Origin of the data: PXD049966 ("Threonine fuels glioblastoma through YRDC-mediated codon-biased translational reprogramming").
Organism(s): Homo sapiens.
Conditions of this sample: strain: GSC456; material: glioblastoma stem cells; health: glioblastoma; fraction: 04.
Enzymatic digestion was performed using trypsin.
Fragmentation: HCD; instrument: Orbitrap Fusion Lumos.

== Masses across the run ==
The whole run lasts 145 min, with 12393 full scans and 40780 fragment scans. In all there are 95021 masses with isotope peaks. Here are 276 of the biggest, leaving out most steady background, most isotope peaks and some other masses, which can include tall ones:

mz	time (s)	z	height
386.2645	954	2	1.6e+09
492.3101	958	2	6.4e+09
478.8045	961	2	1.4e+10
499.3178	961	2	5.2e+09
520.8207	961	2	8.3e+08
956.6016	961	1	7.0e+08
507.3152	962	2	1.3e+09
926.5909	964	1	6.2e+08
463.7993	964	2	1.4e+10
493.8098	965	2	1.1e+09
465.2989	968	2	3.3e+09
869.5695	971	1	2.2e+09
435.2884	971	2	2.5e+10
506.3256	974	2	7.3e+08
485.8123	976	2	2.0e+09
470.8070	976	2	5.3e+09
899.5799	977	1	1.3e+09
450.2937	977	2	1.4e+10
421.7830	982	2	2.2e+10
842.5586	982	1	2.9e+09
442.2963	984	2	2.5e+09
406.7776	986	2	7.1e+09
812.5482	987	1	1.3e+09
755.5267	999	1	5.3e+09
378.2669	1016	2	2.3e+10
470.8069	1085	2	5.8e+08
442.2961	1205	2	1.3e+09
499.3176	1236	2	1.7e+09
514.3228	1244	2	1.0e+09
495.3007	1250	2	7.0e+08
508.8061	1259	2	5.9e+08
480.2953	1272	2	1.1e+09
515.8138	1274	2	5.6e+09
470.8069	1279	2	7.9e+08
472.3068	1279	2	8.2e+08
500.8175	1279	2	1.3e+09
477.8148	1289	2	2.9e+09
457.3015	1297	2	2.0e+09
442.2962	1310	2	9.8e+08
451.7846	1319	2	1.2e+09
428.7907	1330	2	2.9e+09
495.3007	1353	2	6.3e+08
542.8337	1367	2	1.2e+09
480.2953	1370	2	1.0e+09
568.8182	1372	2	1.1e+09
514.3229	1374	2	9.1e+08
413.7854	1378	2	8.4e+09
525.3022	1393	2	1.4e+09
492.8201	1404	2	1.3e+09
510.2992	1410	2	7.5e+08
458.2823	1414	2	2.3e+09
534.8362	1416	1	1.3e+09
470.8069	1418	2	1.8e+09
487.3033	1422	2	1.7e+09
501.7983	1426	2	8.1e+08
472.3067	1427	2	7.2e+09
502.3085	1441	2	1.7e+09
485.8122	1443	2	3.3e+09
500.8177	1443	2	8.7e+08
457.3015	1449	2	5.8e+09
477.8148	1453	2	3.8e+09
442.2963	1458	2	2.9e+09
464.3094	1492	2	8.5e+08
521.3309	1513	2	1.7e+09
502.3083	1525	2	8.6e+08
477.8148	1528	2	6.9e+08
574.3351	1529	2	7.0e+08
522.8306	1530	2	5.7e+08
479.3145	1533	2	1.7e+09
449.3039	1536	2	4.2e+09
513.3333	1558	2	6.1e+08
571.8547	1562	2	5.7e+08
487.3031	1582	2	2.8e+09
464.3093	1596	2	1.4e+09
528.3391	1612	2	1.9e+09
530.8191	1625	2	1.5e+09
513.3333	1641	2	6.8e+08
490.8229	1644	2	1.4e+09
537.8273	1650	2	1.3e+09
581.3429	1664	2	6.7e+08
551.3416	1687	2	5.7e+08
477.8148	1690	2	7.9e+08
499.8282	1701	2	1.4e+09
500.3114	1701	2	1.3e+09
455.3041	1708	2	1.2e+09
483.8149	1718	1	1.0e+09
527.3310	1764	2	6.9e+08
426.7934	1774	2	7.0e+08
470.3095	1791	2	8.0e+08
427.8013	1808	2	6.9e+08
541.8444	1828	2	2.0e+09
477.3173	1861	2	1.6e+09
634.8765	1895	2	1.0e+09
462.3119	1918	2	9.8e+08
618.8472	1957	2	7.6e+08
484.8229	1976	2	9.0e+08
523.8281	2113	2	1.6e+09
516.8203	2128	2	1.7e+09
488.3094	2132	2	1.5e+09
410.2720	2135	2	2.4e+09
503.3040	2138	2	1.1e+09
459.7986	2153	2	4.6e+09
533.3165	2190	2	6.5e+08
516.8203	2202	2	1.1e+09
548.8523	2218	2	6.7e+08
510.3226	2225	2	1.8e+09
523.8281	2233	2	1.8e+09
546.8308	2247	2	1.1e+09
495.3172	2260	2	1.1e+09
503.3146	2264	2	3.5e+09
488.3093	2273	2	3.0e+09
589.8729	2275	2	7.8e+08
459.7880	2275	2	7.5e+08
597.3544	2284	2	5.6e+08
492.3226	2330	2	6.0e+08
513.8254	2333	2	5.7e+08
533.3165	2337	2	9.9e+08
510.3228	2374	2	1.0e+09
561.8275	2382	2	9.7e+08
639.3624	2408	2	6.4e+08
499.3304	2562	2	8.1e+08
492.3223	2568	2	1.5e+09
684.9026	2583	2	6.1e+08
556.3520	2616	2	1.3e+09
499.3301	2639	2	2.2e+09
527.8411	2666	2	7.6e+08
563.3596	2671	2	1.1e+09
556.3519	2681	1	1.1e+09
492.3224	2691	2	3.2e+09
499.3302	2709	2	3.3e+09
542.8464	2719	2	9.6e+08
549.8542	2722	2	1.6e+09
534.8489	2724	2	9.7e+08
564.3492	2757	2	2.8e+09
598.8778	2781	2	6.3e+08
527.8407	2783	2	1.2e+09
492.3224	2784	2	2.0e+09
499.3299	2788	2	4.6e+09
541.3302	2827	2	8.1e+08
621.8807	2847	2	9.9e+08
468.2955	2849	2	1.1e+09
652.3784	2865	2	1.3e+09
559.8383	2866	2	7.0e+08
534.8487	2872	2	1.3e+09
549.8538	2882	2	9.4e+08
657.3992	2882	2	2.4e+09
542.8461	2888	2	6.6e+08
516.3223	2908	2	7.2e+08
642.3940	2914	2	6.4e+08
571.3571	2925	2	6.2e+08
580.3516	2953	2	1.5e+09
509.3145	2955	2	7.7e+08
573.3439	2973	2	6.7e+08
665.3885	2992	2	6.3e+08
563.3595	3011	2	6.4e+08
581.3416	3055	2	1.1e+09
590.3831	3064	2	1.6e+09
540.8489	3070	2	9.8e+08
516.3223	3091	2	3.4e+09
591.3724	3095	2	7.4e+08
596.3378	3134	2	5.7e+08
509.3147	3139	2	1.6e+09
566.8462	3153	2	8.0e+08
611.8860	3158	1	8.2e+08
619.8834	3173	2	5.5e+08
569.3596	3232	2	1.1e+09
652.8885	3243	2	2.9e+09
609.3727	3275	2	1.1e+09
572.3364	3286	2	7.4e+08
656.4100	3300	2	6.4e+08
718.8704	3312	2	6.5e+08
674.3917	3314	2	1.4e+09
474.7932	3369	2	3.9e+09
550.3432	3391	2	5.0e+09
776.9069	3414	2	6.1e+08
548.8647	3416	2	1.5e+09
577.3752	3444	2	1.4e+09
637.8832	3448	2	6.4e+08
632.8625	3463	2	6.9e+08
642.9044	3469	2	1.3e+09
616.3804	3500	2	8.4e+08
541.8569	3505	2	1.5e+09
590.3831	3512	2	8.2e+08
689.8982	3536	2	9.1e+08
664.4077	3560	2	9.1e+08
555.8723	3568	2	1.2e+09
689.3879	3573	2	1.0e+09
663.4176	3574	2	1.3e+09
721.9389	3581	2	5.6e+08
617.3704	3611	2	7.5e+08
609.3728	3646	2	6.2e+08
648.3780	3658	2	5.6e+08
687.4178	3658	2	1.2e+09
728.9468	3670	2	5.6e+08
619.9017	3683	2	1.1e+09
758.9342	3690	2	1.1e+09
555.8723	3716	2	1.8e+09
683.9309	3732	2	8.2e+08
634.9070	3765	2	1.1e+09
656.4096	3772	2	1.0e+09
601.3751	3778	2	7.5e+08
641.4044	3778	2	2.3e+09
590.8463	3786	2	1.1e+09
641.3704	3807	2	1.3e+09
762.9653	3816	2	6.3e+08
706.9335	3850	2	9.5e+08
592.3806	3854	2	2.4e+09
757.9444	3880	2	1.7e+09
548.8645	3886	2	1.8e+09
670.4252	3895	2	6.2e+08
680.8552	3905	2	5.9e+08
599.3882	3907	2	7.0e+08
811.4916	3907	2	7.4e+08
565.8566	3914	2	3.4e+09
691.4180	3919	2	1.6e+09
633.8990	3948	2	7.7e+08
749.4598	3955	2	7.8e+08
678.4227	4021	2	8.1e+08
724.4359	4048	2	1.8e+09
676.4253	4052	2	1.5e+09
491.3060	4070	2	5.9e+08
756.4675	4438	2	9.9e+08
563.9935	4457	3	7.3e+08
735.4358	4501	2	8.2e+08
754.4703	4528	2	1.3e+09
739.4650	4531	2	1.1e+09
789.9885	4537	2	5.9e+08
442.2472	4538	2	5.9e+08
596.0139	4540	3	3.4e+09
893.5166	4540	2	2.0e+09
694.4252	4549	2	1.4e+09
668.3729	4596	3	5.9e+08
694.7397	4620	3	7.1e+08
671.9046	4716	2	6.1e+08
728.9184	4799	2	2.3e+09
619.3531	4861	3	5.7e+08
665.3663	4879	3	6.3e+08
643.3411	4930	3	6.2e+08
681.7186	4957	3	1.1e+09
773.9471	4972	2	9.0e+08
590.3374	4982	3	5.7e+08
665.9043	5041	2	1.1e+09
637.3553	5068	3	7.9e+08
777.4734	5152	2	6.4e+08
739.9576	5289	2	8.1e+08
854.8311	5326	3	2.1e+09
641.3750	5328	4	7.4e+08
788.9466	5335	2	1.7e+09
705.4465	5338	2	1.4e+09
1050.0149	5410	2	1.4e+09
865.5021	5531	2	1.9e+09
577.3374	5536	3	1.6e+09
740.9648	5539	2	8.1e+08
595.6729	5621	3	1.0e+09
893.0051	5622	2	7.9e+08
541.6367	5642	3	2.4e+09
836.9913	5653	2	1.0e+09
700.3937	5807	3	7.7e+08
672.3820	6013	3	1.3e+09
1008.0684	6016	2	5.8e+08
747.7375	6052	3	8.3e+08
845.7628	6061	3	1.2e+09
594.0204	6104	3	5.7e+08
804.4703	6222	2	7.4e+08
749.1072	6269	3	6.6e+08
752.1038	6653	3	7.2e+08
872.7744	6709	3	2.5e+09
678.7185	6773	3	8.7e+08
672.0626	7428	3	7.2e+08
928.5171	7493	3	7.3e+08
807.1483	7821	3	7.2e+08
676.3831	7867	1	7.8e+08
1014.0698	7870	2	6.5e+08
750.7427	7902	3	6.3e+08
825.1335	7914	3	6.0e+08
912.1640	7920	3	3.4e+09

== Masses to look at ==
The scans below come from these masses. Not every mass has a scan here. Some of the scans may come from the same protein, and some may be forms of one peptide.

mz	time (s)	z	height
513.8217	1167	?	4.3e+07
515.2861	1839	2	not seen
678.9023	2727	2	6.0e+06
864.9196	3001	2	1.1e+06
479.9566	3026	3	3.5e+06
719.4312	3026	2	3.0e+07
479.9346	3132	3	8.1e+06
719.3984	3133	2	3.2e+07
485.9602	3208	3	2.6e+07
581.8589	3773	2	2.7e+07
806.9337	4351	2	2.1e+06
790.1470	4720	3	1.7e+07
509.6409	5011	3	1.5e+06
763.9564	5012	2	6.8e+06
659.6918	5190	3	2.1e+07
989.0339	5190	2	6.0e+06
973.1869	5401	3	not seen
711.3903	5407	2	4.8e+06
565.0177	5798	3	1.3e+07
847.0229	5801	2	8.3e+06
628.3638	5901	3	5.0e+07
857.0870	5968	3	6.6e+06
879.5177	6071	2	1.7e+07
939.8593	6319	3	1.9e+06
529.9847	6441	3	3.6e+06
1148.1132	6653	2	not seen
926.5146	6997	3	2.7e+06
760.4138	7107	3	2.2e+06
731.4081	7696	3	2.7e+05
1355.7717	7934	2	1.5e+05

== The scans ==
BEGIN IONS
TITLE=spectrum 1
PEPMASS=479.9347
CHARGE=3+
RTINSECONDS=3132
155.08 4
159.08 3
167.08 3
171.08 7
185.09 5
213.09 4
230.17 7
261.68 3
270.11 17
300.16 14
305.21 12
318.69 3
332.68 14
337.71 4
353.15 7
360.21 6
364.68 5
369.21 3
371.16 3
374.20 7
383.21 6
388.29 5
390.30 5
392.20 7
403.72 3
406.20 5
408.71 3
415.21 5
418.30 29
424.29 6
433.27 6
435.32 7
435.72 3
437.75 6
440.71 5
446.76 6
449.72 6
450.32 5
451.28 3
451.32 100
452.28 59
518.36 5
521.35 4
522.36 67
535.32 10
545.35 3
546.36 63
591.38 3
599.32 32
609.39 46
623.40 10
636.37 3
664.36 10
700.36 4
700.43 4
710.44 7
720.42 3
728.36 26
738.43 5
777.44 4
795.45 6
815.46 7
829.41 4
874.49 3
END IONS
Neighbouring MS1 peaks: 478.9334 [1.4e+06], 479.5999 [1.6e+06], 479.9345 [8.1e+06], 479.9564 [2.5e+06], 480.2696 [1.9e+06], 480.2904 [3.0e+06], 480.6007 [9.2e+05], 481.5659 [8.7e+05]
Fragment annotation: y1 = 451.32; y2 = 522.36; b1 = 452.28; y3 = 609.39; b2 = 599.32; b3 = 728.36; intact tag = 305.21; b2-CH4SO = 535.32; b3-CH4SO = 664.36; y4 = 710.44; a1 = 424.29; a3 = 700.36; b4 = 829.41; y2 2+ = 261.68; y3-H2O = 591.38; internal SA = 159.08
Leading candidate: [+304.2071]-FM[+15.9949]ETSAK[+304.2071], 99%

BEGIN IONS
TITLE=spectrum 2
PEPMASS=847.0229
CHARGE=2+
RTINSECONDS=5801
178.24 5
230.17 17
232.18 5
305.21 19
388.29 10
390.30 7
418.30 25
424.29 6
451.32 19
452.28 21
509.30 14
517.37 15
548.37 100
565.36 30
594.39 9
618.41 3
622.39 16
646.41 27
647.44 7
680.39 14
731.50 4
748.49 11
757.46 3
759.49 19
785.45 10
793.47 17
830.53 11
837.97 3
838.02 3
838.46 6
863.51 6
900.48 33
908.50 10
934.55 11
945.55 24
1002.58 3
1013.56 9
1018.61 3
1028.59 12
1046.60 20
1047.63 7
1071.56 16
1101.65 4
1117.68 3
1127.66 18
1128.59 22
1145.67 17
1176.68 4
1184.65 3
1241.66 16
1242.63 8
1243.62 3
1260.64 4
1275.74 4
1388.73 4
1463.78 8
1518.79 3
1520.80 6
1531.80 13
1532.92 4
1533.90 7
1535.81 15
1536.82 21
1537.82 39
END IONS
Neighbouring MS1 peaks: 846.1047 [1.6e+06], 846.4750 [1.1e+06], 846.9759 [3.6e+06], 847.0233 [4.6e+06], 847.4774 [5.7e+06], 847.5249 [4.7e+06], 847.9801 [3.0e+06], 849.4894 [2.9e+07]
Fragment annotation: y2 = 548.37; b3 = 646.41; b1 = 418.30; b6 = 945.55; b7 = 1046.60; b4 = 759.49; intact tag = 305.21; y1 = 451.32; b8-H2O = 1127.66; b8 = 1145.67; b2 = 517.37; b7-H2O = 1028.59; b5 = 830.53; y6 = 934.55; y4 = 748.49; a1 = 390.30; y3 = 647.44; y7 = 1047.63; y5 = 863.51; y8 = 1176.68; y9 = 1275.74; a4 = 731.50; p-H2O 2+ = 838.02; a8 = 1117.68; a7 = 1018.61; a3 = 618.41
Leading candidate: [+304.2071]-LVEIADTVPK[+304.2071], 99%

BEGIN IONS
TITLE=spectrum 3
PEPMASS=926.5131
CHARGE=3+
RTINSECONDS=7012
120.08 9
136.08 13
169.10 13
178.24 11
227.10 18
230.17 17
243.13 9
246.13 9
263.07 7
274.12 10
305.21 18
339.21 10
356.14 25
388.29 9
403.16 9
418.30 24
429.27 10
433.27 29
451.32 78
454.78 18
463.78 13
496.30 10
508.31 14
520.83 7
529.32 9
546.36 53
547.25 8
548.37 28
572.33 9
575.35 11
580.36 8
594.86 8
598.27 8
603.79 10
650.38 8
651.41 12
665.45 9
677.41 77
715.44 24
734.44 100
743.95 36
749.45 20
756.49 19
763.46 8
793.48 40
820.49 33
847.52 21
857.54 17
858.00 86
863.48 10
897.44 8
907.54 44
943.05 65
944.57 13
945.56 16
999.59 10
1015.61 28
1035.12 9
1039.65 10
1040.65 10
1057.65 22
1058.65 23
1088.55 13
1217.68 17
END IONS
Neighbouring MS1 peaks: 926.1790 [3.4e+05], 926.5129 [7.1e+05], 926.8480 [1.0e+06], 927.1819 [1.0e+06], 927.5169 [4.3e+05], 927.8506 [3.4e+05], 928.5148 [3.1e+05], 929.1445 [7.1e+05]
Fragment annotation: y4 = 734.44; y1 = 451.32; y3 = 677.41; b2 = 546.36; b1 = 433.27; y7 = 1015.61; b7 iso1 = 1058.65; b7 = 1057.65; y5 = 847.52; b4 = 756.49; intact tag = 305.21; b5 = 857.54; b8 = 1217.68; y7 2+ = 508.31; b6 = 944.57; b7-H2O iso1 = 1040.65; b7-H2O = 1039.65; y3 2+ = 339.21; b2-NH3 = 529.32; internal C[+57.0215]LE = 403.16; y2 = 580.36
Leading candidate: [+304.2071]-QLPLTSIC[+57.0215]LETDSPALGPEK[+304.2071], 99%

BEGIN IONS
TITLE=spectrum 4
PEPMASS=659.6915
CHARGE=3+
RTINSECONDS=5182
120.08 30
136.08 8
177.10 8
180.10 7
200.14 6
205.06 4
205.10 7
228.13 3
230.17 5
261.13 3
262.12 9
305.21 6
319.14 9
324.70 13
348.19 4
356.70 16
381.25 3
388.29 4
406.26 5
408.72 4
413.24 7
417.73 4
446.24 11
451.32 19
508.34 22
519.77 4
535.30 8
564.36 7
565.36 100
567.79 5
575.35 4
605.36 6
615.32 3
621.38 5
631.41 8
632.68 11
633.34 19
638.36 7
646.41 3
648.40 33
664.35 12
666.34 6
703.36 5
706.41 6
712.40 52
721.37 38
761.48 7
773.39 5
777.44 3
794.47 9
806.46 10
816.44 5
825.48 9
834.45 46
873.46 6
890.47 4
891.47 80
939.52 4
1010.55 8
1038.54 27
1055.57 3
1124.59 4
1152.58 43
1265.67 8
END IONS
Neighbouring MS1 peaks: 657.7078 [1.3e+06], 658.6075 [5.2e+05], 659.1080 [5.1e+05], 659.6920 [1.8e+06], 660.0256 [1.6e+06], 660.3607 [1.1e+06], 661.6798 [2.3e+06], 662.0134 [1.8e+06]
Fragment annotation: y3 = 565.36; b6 = 891.47; y4 = 712.40; b5 = 834.45; b8 = 1152.58; b4 = 721.37; y4-CH4SO = 648.40; imm F = 120.08; b7 = 1038.54; y2 = 508.34; y1 = 451.32; y4 2+ = 356.70; y4-CH4SO 2+ = 324.70; b3 = 664.35; a5 = 806.46; y5 = 825.48; internal FN = 262.12; internal GFN = 319.14; a7 = 1010.55; b2 = 535.30; b9 = 1265.67; internal GF-CO = 177.10; p-CH4SO 3+ = 638.36; y5 2+ = 413.24; internal GF = 205.10; y5-CH4SO = 761.48; b6-H2O = 873.46; internal NI-CO = 200.14; intact tag = 305.21; b4-H2O = 703.36; b5-H2O = 816.44; b1 = 406.26; a8 = 1124.59; y6 = 939.52; internal M[+15.9949]G = 205.06; y4-NH3 2+ = 348.19; y5-CH4SO 2+ = 381.25; internal IM[+15.9949] = 261.13; internal NI = 228.13
Leading candidate: [+304.2071]-TEEGLGFNIM[+15.9949]GGK[+304.2071], 99%

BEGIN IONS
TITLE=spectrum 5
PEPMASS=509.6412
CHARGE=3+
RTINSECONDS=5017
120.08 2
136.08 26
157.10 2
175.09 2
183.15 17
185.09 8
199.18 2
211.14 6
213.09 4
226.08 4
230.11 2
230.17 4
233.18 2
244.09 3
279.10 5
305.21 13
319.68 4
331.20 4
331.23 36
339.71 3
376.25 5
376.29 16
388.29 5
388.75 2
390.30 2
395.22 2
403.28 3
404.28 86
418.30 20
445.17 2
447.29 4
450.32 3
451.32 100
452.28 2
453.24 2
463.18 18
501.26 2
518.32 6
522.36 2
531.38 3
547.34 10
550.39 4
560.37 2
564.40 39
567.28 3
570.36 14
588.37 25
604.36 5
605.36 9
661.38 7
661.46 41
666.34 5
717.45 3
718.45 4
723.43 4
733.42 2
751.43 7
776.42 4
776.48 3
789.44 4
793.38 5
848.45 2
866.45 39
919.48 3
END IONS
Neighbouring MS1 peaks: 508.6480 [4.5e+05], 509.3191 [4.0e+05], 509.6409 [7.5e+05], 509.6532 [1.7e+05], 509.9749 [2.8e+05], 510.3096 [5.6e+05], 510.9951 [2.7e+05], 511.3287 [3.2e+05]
Fragment annotation: y1 = 451.32; b1 = 404.28; y3 = 661.46; y2 = 564.40; b5 = 866.45; y3 2+ = 331.23; imm Y = 136.08; b3 = 588.37; internal PSYD = 463.18; internal PL-CO = 183.15; a1 = 376.29; b3-H2O = 570.36; intact tag = 305.21; internal PS = 185.09; b4 = 751.43; internal PL = 211.14; internal YD = 279.10; a4 = 723.43; internal DP = 213.09; y4 = 776.48; a3 = 560.37; internal PS-CO = 157.10; y4 2+ = 388.75; b5-H2O = 848.45; b4-H2O = 733.42
Leading candidate: [+304.2071]-VPSYDPLK[+304.2071], 99%

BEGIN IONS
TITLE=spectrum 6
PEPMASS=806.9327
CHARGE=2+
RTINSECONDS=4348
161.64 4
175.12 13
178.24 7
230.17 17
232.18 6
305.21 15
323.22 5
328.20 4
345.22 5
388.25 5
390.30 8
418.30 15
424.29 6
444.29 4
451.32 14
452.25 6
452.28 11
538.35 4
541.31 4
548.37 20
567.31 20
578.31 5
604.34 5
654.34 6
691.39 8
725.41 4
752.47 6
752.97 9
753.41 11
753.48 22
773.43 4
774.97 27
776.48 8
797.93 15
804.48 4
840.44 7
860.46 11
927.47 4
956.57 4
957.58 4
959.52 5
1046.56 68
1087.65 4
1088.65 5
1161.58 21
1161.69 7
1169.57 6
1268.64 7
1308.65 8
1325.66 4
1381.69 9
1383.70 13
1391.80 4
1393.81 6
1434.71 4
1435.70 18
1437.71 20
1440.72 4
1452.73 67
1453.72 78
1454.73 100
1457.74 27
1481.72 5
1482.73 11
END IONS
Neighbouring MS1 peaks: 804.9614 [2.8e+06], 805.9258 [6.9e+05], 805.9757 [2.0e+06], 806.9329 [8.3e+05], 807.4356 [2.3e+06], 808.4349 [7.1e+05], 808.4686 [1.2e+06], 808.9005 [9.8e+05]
Fragment annotation: y10 = 1046.56; y11 = 1161.58; b2 = 567.31; intact tag = 305.21; p-H2O 2+ = 797.93; y1 = 175.12; y8 = 860.46; b4 = 753.41; b1 = 452.28; b9 = 1268.64; b5 = 840.44; a1 = 424.29; b3 = 654.34; b8 = 1169.57; y9 = 959.52; y3 = 345.22; y3-NH3 = 328.20; y5-NH3 = 541.31; b10 = 1325.66; y4 = 444.29; a4 = 725.41; y7 = 773.43; b6 = 927.47
Leading candidate: [+304.2071]-FDSVSSQNVGLR, 99%

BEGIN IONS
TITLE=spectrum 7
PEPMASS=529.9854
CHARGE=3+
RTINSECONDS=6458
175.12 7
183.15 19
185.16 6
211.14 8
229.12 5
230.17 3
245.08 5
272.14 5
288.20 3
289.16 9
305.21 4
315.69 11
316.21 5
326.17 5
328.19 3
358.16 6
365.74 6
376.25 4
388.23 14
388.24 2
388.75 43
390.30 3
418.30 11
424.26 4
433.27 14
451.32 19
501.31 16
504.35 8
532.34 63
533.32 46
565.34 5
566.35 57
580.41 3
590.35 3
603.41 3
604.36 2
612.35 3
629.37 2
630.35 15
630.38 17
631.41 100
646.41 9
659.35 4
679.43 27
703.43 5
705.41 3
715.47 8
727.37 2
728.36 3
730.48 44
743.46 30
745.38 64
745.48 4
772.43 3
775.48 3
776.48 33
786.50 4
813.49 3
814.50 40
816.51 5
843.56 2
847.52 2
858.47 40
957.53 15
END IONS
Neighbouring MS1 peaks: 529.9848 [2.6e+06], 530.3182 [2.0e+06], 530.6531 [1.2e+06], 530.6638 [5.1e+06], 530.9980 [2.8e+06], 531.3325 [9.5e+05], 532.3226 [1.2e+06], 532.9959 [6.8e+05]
Fragment annotation: -
Leading candidate: none found
Several fragments fit a peptide of similar m/z: [+304.2071]-IDPLAPLDK[+304.2071] (3+), giving y1 = 451.32; b2 = 533.32; y2 = 566.35; b3 = 630.38; y3 = 679.43; b4 = 743.46; y4 = 776.48; b5 = 814.50; y5 = 847.52

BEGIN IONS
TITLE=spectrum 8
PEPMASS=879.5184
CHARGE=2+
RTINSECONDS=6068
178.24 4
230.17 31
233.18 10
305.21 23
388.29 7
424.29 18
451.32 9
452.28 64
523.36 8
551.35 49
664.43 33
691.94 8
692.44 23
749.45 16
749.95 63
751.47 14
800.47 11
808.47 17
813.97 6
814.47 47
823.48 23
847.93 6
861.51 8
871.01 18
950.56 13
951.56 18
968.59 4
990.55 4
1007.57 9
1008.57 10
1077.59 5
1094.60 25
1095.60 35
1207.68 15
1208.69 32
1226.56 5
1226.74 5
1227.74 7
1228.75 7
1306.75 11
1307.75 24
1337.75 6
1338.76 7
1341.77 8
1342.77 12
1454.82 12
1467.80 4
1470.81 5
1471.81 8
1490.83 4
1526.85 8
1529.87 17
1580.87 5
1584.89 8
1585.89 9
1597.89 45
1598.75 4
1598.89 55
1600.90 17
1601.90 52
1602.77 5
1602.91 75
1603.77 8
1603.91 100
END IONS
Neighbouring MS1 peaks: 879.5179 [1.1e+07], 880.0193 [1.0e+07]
Fragment annotation: b1 = 452.28; b2 = 551.35; b3 = 664.43; y7 = 1094.60; intact tag = 305.21; a1 = 424.29; y4 = 808.47; b8 2+ = 749.45; y8 = 1207.68; b4 = 751.47; b6 = 950.56; y9 = 1306.75; y6 iso1 = 1008.57; y6 = 1007.57; b5-H2O = 861.51; b7 2+ = 691.94; a2 = 523.36; b9 2+ = 813.97; y6-NH3 = 990.55
Leading candidate: [+304.2071]-FVLSQAK[+304.2071]DEL, 99%

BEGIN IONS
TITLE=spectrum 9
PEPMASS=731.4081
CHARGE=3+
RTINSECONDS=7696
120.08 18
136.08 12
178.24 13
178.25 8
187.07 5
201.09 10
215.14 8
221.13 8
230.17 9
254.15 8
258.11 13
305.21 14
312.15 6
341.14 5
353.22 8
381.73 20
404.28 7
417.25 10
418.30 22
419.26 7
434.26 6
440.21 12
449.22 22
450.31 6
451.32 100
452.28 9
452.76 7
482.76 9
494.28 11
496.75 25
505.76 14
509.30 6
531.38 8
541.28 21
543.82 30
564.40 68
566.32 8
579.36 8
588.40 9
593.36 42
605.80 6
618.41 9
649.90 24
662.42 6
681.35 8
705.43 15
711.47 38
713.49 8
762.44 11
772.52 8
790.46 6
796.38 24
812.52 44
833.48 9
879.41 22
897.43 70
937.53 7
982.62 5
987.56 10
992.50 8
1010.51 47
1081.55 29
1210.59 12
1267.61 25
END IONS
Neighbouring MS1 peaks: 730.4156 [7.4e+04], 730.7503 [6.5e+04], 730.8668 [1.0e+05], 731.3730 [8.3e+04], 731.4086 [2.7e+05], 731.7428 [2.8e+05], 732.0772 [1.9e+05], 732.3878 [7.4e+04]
Fragment annotation: y1 = 451.32; b5 = 897.43; y2 = 564.40; b6 = 1010.51; y4 = 812.52; y3 = 711.47; b7 = 1081.55; b9 = 1267.61; b4 = 796.38; b5-H2O = 879.41; imm F = 120.08; intact tag = 305.21; internal AEG = 258.11; b8 = 1210.59; internal AE = 201.09; b6-H2O = 992.50; b2 = 566.32; b3 = 681.35; internal TI = 215.14; b1 = 419.26; y6 = 982.62; internal EG = 187.07
Leading candidate: [+304.2071]-NFDDTIAEGITFIK[+304.2071], 99%

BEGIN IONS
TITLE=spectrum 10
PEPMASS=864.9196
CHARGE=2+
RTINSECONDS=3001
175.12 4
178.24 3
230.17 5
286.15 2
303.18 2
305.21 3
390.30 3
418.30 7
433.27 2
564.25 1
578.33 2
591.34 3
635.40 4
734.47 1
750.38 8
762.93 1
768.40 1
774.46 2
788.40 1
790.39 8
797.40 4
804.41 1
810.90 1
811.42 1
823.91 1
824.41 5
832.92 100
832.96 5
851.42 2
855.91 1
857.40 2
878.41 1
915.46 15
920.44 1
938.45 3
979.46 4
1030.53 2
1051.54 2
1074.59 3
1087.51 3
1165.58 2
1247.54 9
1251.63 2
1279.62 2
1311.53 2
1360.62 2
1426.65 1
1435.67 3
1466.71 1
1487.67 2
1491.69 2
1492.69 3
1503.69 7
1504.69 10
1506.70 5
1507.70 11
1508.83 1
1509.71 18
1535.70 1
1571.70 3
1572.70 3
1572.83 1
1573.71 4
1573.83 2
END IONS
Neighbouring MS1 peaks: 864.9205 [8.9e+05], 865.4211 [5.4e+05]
Fragment annotation: p-CH4SO 2+ = 832.92; y8-CH4SO = 915.46; y11-CH4SO = 1247.54; b4 = 750.38; b1 = 418.30; y8 = 979.46; y1 = 175.12; a1 = 390.30; intact tag = 305.21; b6 = 938.45; y10-CH4SO = 1087.51; y2 = 303.18; b9 = 1279.62; b7 = 1051.54; y2-NH3 = 286.15; b2 = 578.33; a9 = 1251.63; b8 = 1165.58; b5 = 851.42; y11 = 1311.53; b10 = 1426.65; y7 = 878.41; p-H2O 2+ = 855.91; y4 = 564.25; b6-H2O = 920.44
Leading candidate: [+304.2071]-LC[+57.0215]GDTSLNNM[+15.9949]QR, 99%

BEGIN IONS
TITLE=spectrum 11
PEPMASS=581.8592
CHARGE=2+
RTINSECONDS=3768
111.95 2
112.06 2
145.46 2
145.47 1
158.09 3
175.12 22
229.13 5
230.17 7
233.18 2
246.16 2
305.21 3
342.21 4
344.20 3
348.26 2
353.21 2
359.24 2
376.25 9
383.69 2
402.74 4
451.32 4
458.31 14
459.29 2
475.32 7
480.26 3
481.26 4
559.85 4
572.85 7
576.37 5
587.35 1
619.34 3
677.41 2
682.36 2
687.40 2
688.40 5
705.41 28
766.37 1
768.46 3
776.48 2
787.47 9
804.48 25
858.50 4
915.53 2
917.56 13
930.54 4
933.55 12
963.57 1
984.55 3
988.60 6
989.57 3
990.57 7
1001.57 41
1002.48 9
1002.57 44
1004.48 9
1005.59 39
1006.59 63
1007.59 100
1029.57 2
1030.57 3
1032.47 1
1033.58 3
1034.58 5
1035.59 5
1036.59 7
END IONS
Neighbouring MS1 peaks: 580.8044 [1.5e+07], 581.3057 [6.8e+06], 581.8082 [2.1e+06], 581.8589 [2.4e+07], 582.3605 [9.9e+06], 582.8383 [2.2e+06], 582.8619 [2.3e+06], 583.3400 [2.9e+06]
Fragment annotation: b4 = 705.41; b5 = 804.48; y1 = 175.12; y4 = 458.31; b6 = 917.56; y7 = 787.47; b1 = 376.25; b2 = 475.32; p-H2O 2+ = 572.85; b7 = 988.60; y2-NH3 = 229.13; y6 = 688.40; b3 = 576.37; y3-NH3 = 342.21; y1-NH3 = 158.09; intact tag = 305.21; a1 = 348.26; y3 = 359.24; a5 = 776.48; a4 = 677.41; b4-H2O = 687.40; y2 = 246.16; y5 = 587.35
Leading candidate: [+304.2071]-AVTEVLAR, 99%

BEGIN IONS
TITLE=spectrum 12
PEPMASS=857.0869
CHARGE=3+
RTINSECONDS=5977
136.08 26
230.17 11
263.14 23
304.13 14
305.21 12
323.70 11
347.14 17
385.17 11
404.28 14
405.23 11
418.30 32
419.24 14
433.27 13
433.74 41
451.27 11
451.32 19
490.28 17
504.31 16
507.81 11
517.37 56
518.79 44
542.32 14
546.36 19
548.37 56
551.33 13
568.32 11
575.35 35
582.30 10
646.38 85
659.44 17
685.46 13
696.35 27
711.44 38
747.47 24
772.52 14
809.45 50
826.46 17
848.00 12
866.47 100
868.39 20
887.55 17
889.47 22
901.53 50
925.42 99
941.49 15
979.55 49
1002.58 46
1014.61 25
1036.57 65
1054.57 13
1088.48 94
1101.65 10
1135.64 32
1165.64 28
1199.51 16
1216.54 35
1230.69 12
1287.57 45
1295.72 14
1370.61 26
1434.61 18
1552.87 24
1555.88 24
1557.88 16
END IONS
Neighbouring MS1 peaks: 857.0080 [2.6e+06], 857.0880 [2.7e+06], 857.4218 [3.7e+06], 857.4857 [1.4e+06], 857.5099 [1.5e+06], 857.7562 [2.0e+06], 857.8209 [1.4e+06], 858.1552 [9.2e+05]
Fragment annotation: b6 = 866.47; y8 = 925.42; y9 = 1088.48; b4 = 646.38; b8 = 1036.57; b5 = 809.45; b7 = 979.55; y11 = 1287.57; y10 = 1216.54; b3 = 575.35; b9 = 1135.64; y5 = 696.35; imm Y = 136.08; y12-CH4SO = 1370.61; y2 = 263.14; y7 = 868.39; y12 = 1434.61; internal M[+15.9949]AQ = 347.14; y10-NH3 = 1199.51; b2 = 504.31; internal GVM[+15.9949] = 304.13; y3 = 419.24; b1 = 433.27; intact tag = 305.21; y4 = 582.30
Leading candidate: [+304.2071]-QAAAYGLGVM[+15.9949]AQYGGDNYRPF, 99%

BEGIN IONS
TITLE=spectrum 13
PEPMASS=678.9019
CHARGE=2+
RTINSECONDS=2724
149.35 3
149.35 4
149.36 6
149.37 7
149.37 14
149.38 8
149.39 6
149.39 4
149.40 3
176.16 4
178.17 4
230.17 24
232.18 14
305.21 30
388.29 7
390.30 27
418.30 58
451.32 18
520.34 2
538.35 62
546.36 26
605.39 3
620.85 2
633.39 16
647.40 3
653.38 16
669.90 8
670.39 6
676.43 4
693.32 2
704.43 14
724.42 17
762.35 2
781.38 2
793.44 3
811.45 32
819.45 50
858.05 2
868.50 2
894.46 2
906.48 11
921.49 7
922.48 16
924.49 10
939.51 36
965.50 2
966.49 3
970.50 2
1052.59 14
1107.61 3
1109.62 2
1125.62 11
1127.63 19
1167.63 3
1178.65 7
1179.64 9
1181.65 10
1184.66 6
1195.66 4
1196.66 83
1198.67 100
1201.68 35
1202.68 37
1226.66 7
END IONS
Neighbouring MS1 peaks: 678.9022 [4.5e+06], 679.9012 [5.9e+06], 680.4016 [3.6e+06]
Fragment annotation: y2 = 538.35; b1 = 418.30; b5 = 819.45; y6 = 939.51; y5 = 811.45; intact tag = 305.21; a1 = 390.30; b2 = 546.36; y1 = 451.32; y4 = 724.42; y3 = 653.38; y6-NH3 = 922.48; b3 = 633.39; b4 = 704.43; b6 = 906.48; p-H2O 2+ = 669.90; y6-H2O = 921.49; p-NH3 2+ = 670.39; a4 = 676.43; a3 = 605.39; y5-H2O = 793.44; y2-H2O = 520.34
Leading candidate: [+304.2071]-IQSADSK[+304.2071], 99%

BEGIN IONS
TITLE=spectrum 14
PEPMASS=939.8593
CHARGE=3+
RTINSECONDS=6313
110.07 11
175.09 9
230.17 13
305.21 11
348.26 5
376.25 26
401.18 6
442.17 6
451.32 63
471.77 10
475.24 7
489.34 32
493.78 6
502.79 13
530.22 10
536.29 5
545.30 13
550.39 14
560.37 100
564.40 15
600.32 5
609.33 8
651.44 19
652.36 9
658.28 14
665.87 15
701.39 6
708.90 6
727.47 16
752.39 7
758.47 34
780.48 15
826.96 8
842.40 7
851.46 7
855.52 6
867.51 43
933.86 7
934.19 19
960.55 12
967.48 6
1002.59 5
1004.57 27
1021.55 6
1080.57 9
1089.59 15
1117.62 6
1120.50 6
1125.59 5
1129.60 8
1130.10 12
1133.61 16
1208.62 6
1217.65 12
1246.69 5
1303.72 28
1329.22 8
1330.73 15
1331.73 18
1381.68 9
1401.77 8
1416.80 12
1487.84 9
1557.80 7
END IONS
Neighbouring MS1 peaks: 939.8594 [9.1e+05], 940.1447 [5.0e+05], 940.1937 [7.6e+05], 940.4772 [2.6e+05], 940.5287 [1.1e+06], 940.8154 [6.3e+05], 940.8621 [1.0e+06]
Fragment annotation: b3 = 560.37; y1 = 451.32; y5 = 867.51; b5 = 758.47; b2 = 489.34; y9 = 1303.72; y6 = 1004.57; b1 = 376.25; p-NH3 3+ = 934.19; y3 = 651.44; b9 iso1 = 1331.73; y7 = 1133.61; y4 = 780.48; b9 = 1330.73; b7 = 1089.59; internal PTW[+15.9949]EQ = 658.28; y2 = 550.39; y6 2+ = 502.79; b6 = 960.55; y17 2+ iso1 = 1130.10; b8 = 1217.65; y10 = 1416.80; intact tag = 305.21; imm H = 110.07; internal PTW[+15.9949]E = 530.22; y9 2+ = 652.36; y11 = 1487.84; b10 = 1401.77; y17 2+ = 1129.60; p-H2O 3+ = 933.86; y10 2+ = 708.90; y6-H2O 2+ = 493.78; y15-H2O 2+ = 1021.55; internal PTW[+15.9949] = 401.18; a1 = 348.26; b18-H2O 2+ = 1125.59; y8 = 1246.69
Leading candidate: [+304.2071]-ALAPTW[+15.9949]EQLALGLEHSETVK[+304.2071], 90%

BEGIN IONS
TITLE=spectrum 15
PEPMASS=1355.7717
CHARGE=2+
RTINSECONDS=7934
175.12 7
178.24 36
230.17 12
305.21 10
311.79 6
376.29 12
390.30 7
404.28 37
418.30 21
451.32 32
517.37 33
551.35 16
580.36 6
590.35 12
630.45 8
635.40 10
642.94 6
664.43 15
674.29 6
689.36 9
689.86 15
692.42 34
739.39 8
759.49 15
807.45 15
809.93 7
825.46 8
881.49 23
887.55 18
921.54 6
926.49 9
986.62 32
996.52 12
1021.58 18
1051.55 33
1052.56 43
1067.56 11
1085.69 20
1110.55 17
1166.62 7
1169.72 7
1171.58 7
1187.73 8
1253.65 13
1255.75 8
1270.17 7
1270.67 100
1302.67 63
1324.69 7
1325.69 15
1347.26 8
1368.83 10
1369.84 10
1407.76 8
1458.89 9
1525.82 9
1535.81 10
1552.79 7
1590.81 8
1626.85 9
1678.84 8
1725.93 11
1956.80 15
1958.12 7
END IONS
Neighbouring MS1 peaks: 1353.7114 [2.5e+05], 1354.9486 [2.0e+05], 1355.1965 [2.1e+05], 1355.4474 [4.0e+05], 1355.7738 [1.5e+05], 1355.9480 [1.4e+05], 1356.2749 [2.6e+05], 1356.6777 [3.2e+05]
Fragment annotation: b2 = 517.37; y1 = 451.32; b6 = 986.62; y5 = 881.49; b1 = 418.30; b7 = 1085.69; b5 = 887.55; b4 = 759.49; y9 = 1253.65; y6 = 996.52; y7 = 1067.56; b10-H2O iso1 = 1369.84; intact tag = 305.21; b10-H2O = 1368.83; p-NH3 2+ = 1347.26; b9-H2O = 1255.75; b3 = 630.45; y8 = 1166.62; a1 = 390.30; y10 = 1324.69; y2 = 580.36
Leading candidate: [+304.2071]-LVLEQVVTSIASVADTAEEK[+304.2071], 99%

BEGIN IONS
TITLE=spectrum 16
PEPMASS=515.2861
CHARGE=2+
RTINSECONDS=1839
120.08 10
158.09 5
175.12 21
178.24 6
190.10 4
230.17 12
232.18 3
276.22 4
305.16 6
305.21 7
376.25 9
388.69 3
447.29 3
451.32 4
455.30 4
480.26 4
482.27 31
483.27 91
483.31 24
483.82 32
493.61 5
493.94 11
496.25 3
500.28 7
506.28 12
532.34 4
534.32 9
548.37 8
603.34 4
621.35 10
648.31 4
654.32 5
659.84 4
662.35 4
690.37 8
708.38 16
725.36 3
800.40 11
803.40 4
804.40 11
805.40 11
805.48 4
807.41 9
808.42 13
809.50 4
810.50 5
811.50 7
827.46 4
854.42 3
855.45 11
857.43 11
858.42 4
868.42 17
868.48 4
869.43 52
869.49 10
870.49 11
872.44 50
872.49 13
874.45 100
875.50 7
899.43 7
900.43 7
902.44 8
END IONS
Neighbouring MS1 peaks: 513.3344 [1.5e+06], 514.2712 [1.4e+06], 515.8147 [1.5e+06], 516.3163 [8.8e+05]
Fragment annotation: y1 = 175.12; b5 = 708.38; p-H2O 2+ = 506.28; b6 = 855.45; imm F = 120.08; b4 = 621.35; b3 = 534.32; b1 = 376.25; b5-H2O = 690.37; intact tag = 305.21; y2-NH3 = 305.16; y1-NH3 = 158.09; y6 = 654.32; b4-H2O = 603.34; a6 = 827.46; b2 = 447.29; y4 = 496.25
Leading candidate: [+304.2071]-AASSSFR, 98%

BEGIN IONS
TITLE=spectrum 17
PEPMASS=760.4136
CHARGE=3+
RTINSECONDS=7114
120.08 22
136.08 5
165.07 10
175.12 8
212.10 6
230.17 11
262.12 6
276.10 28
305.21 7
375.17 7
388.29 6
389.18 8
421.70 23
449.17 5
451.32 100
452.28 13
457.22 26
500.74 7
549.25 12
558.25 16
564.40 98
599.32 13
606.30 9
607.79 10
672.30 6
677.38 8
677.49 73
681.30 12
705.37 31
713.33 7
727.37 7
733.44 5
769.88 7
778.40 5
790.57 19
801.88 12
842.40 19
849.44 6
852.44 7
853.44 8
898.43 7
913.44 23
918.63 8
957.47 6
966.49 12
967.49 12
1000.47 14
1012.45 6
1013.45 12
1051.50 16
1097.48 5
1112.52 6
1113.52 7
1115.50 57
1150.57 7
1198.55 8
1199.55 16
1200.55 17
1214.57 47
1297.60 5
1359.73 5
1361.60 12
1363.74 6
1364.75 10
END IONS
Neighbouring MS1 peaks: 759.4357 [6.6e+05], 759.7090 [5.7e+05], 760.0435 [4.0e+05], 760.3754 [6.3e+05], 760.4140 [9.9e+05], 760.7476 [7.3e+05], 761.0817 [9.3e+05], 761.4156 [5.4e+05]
Fragment annotation: y1 = 451.32; y2 = 564.40; y3 = 677.49; b7 = 1115.50; b8 = 1214.57; internal M[+15.9949]Q = 276.10; b5 = 913.44; imm F = 120.08; b4 = 842.40; y4 = 790.57; b7-CH4SO = 1051.50; b6 = 1000.47; b2 = 599.32; b1 = 452.28; b9 = 1361.60; y5 = 918.63; internal M[+15.9949]QL = 389.18; intact tag = 305.21; b8-CH4SO = 1150.57; internal VM[+15.9949]Q = 375.17; b3 = 727.37; b5-CH4SO = 849.44; b4-CH4SO = 778.40; b9-CH4SO = 1297.60; internal SDVM[+15.9949] = 449.17; b7-H2O = 1097.48
Leading candidate: [+304.2071]-FM[+15.9949]QDASDVM[+15.9949]QLLLK[+304.2071], 99%

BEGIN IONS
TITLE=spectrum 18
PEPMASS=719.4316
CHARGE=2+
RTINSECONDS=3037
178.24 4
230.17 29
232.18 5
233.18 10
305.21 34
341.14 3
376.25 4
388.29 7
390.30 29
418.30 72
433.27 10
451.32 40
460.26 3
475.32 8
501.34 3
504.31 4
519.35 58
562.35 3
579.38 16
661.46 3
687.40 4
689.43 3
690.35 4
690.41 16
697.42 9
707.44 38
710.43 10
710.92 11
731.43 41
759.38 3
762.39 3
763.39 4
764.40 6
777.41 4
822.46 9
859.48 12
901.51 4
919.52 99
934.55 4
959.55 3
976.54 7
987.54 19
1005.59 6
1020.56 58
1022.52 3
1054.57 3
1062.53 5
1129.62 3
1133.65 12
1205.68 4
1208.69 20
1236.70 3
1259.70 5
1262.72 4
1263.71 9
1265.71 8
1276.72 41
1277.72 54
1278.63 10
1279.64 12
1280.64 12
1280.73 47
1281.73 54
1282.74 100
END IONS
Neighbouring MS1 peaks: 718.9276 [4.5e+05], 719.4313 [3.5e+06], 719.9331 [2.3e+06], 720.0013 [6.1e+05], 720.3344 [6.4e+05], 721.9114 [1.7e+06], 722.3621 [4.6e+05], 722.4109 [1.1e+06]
Fragment annotation: y5 = 919.52; b1 = 418.30; y6 = 1020.56; b2 = 519.35; b4 = 731.43; y1 = 451.32; y3 = 707.44; intact tag = 305.21; a1 = 390.30; b6 = 987.54; y2 = 579.38; y3-NH3 = 690.41; b5 = 859.48; p-NH3 2+ = 710.92; p-H2O 2+ = 710.43; y4 = 822.46; y5-H2O = 901.51; y2-NH3 = 562.35; y3-H2O = 689.43; y5 2+ = 460.26; a6 = 959.55; internal PDQ = 341.14; b2-H2O = 501.34
Leading candidate: [+304.2071]-ITPDQQK[+304.2071], 99%

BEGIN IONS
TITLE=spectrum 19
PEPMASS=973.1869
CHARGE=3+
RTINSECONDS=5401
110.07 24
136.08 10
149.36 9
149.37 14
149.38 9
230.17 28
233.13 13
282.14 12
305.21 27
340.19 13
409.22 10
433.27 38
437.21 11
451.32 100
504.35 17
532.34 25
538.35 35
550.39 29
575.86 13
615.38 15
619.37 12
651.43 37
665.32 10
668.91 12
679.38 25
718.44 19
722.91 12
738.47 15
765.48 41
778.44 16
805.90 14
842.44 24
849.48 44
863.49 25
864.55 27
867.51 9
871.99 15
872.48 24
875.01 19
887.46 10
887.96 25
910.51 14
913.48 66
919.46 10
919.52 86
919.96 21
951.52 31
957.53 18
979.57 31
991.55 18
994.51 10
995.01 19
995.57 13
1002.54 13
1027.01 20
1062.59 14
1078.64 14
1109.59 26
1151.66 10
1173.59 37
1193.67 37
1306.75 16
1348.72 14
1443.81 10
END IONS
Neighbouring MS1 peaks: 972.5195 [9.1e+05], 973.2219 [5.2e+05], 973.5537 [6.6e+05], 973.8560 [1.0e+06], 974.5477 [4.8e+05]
Fragment annotation: -
Leading candidate: no confident match
Several fragments fit a peptide of similar m/z: [+304.2071]-QVM[+15.9949]YAPYPTTHIDVDVNTVK[+304.2071] (3+), giving y1 = 451.32; b2 = 532.34; y2 = 550.39; y3 = 651.43; b3 = 679.38; y4 = 765.48; b4 = 842.44; y5 = 864.55; b5 = 913.48; y6 = 979.57; y7 = 1078.64; b7 = 1173.59; y8 = 1193.67; y9 = 1306.75; y10 = 1443.81

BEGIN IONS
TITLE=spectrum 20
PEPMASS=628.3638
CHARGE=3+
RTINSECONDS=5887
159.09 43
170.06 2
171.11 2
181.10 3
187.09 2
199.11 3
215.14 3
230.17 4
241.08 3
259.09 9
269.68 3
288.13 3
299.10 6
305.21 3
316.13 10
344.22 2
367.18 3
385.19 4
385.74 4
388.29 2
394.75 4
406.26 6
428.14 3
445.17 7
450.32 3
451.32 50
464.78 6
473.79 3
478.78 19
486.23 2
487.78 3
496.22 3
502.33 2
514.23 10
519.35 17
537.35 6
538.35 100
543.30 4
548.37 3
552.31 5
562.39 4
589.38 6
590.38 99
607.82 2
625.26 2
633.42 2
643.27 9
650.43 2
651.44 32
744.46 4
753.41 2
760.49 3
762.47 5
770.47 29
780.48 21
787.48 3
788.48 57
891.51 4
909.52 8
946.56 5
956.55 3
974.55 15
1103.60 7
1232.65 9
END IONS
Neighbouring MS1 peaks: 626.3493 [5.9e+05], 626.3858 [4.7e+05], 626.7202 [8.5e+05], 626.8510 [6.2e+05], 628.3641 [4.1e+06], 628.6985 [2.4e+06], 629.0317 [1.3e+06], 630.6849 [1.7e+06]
Fragment annotation: y2 = 538.35; b3 = 590.38; b5 = 788.48; y1 = 451.32; imm W = 159.09; y3 = 651.44; b5-H2O = 770.47; y4 = 780.48; b2 = 519.35; b6 = 974.55; internal PTWE = 514.23; internal WE = 316.13; b8 = 1232.65; internal PTWEE = 643.27; internal EE = 259.09; y5 = 909.52; b7 = 1103.60; internal WEE = 445.17; b1 = 406.26; y4-H2O = 762.47; a6 = 946.56; internal PTW = 385.19; a3 = 562.39; y5-H2O = 891.51; intact tag = 305.21; internal PT-H2O = 181.10; b6-H2O = 956.55; internal EE-H2O = 241.08; y2 2+ = 269.68; internal PTW-H2O = 367.18; internal PT = 199.11; internal TW = 288.13; a5 = 760.49; y3-H2O = 633.42; internal PT-CO = 171.11
Leading candidate: [+304.2071]-TLAPTWEELSK[+304.2071], 99%

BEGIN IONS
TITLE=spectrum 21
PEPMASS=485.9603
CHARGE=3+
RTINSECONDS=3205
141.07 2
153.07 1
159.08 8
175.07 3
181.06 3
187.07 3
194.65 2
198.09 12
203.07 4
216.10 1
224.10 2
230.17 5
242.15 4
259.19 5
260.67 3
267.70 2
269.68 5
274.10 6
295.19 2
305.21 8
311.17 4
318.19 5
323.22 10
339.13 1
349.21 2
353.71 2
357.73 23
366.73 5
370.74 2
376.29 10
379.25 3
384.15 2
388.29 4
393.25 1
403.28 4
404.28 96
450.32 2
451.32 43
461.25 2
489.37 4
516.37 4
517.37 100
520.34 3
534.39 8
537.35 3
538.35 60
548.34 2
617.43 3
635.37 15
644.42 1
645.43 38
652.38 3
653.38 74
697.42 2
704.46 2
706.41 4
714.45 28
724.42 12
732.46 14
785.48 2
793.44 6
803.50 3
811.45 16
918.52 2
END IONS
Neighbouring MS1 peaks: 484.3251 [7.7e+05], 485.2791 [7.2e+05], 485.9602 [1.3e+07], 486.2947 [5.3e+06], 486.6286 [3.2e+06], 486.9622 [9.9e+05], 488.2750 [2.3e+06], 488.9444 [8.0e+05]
Against scan 13, this peptide measures about 99.07 Da heavier. Recurring here: that scan's y1, y2, y3, y4 and y5. Shifted by that mass: scan 13's b1 to 517.37 (b2 here), b2 to 645.43 (b3 here), b3 to 732.46 (b4 here), b4 to 803.50 (b5 here), b5 to 918.52 (b6 here).
Fragment annotation: b2 = 517.37; b1 = 404.28; y3 = 653.38; y2 = 538.35; y1 = 451.32; b3 = 645.43; b4-H2O = 714.45; y5 = 811.45; y3-H2O = 635.37; b4 = 732.46; internal QS-H2O = 198.09; y4 = 724.42; a1 = 376.29; intact tag = 305.21; internal SA = 159.08; internal SAD = 274.10; y5-H2O = 793.44; y3-H2O 2+ = 318.19; y2 2+ = 269.68; a2 = 489.37; y4-H2O = 706.41; internal IQ = 242.15; internal DS = 203.07; internal DS-CO = 175.07; a3 = 617.43; b5 = 803.50; internal AD = 187.07; y2-H2O = 520.34; y2-H2O 2+ = 260.67; b6 = 918.52; a4 = 704.46; y4-H2O 2+ = 353.71; b5-H2O = 785.48; internal SA-H2O = 141.07; y6-H2O 2+ = 461.25; internal QS = 216.10
Leading candidate: [+304.2071]-VIQSADSK[+304.2071], 99%

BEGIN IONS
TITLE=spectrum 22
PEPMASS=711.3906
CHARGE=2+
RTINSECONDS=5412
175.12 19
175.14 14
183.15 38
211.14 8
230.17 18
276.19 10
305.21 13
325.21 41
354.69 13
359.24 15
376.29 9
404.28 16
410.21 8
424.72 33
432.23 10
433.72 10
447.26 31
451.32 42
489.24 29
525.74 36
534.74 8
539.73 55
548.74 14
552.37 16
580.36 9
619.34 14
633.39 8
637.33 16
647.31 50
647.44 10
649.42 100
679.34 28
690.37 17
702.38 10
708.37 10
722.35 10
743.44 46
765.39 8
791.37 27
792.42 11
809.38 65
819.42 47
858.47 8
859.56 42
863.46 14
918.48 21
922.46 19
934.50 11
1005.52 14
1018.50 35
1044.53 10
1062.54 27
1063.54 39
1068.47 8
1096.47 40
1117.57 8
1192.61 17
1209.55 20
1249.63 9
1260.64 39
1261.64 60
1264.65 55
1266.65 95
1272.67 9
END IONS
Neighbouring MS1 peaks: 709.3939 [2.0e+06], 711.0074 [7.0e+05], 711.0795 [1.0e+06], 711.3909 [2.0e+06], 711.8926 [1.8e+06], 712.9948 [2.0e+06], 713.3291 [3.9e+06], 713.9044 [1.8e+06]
Fragment annotation: y7 = 743.44; b7 = 1063.54; y9 = 1018.50; b3 = 679.34; y1 = 175.12; b1 = 404.28; y3 = 359.24; b5 = 863.46; intact tag = 305.21; b4 = 792.42; b6 = 934.50; p-H2O 2+ = 702.38; a1 = 376.29; y8 = 858.47
Leading candidate: [+304.2071]-VC[+57.0215]DIAAELAR, 99%

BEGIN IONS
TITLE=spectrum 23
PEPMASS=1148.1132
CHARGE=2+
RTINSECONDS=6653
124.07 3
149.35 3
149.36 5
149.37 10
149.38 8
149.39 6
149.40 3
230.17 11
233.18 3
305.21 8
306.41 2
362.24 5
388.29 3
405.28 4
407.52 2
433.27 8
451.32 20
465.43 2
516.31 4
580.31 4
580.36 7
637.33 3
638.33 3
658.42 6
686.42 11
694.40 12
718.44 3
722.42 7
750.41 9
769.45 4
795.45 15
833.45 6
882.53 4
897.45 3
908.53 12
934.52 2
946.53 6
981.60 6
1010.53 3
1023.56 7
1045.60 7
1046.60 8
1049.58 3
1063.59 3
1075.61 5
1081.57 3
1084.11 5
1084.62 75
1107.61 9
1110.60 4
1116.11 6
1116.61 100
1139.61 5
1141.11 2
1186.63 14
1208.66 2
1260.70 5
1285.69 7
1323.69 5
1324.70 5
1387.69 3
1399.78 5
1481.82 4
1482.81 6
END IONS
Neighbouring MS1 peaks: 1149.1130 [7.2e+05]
Fragment annotation: y1 = 451.32; y4 = 795.45; y7 = 1186.63; y5 = 908.53; y3 = 694.40; b5-CH4SO = 686.42; b5 = 750.41; intact tag = 305.21; b2 = 433.27; b8-CH4SO iso1 = 1046.60; b8-CH4SO = 1045.60; y6 = 1023.56; a5 = 722.42; y2 = 580.36; y8 = 1285.69; y10-CH4SO iso1 = 1482.81; b6-CH4SO = 833.45; b7-CH4SO = 946.53; p-CH4SO 2+ = 1116.11; b10-CH4SO iso1 = 1324.70; b1 = 362.24; b10-CH4SO = 1323.69; p-NH3 2+ = 1139.61; b3 = 580.31; a2 = 405.28; b3-CH4SO = 516.31; y10-CH4SO = 1481.82; b10 = 1387.69; b6 = 897.45; b7 = 1010.53; b4 = 637.33; b9-CH4SO = 1208.66
Leading candidate: [+304.2071]-GAM[+15.9949]GIM[+15.9949]LVYDITNEK[+304.2071], 99%

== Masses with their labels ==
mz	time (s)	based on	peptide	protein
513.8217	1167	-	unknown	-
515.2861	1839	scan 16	[+304.2071]-AASSSFR	SH3GL1 (or a close relative)
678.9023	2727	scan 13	[+304.2071]-IQSADSK[+304.2071]	IPO5
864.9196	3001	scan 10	[+304.2071]-LC[+57.0215]GDTSLNNM[+15.9949]QR	IPO5
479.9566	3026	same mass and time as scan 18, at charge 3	[+304.2071]-ITPDQQK[+304.2071]	RAB8A
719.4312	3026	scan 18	[+304.2071]-ITPDQQK[+304.2071]	RAB8A
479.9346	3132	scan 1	[+304.2071]-FM[+15.9949]ETSAK[+304.2071]	RAB8A (or a close relative)
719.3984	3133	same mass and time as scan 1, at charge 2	[+304.2071]-FM[+15.9949]ETSAK[+304.2071]	RAB8A (or a close relative)
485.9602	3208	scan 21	[+304.2071]-VIQSADSK[+304.2071]	IPO5
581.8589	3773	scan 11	[+304.2071]-AVTEVLAR	SH3GL1
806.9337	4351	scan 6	[+304.2071]-FDSVSSQNVGLR	IPO5
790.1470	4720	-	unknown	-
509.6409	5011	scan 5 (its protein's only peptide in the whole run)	[+304.2071]-VPSYDPLK[+304.2071]	NT5E (rests on one peptide)
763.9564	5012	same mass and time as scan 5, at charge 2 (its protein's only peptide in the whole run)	[+304.2071]-VPSYDPLK[+304.2071]	NT5E (rests on one peptide)
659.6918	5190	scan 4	[+304.2071]-TEEGLGFNIM[+15.9949]GGK[+304.2071]	LIN7C
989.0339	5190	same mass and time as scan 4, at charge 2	[+304.2071]-TEEGLGFNIM[+15.9949]GGK[+304.2071]	LIN7C
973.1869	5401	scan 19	unknown	-
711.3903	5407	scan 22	[+304.2071]-VC[+57.0215]DIAAELAR	IPO5
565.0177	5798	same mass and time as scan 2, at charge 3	[+304.2071]-LVEIADTVPK[+304.2071]	IPO5 (or a close relative)
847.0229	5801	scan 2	[+304.2071]-LVEIADTVPK[+304.2071]	IPO5 (or a close relative)
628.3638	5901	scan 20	[+304.2071]-TLAPTWEELSK[+304.2071]	TXNDC5
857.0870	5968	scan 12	[+304.2071]-QAAAYGLGVM[+15.9949]AQYGGDNYRPF	IPO5
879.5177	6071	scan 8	[+304.2071]-FVLSQAK[+304.2071]DEL	TXNDC5
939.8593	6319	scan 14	[+304.2071]-ALAPTW[+15.9949]EQLALGLEHSETVK[+304.2071]	TXNDC5
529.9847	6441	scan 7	unknown	-
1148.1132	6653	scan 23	[+304.2071]-GAM[+15.9949]GIM[+15.9949]LVYDITNEK[+304.2071]	RAB8A (or a close relative)
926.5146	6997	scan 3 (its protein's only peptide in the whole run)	[+304.2071]-QLPLTSIC[+57.0215]LETDSPALGPEK[+304.2071]	TATDN3 (rests on one peptide)
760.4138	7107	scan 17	[+304.2071]-FM[+15.9949]QDASDVM[+15.9949]QLLLK[+304.2071]	IPO5
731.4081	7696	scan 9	[+304.2071]-NFDDTIAEGITFIK[+304.2071]	TXNDC5
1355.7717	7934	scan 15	[+304.2071]-LVLEQVVTSIASVADTAEEK[+304.2071]	IPO5

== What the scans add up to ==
- Scans 1, 18 and 23: 3 peptides of Ras-related protein Rab-8A (RAB8A, P61006). These scans cover residues 80-94, 147-153 and 191-197 of its 207 residues. 2 of the peptides could also come from a close relative.
- Scans 2, 6, 10, 12, 13, 15, 17, 21 and 22: 9 peptides of Importin-5 (IPO5, O00410). These scans cover residues 109-118, 137-148, 240-249, 265-276, 507-526, 573-586, 923-943 and 954-961 of its 1097 residues. 1 of the peptides could also come from a close relative.
- Scans 8, 9, 14 and 20: 4 peptides of Thioredoxin domain-containing protein 5 (TXNDC5, Q8NBS9). These scans cover residues 222-241, 331-344, 355-365 and 423-432 of its 432 residues.
- Scans 11 and 16: 2 peptides of Endophilin-A2 (SH3GL1, Q99961). These scans cover residues 46-53 and 284-290 of its 368 residues. 1 of the peptides could also come from a close relative.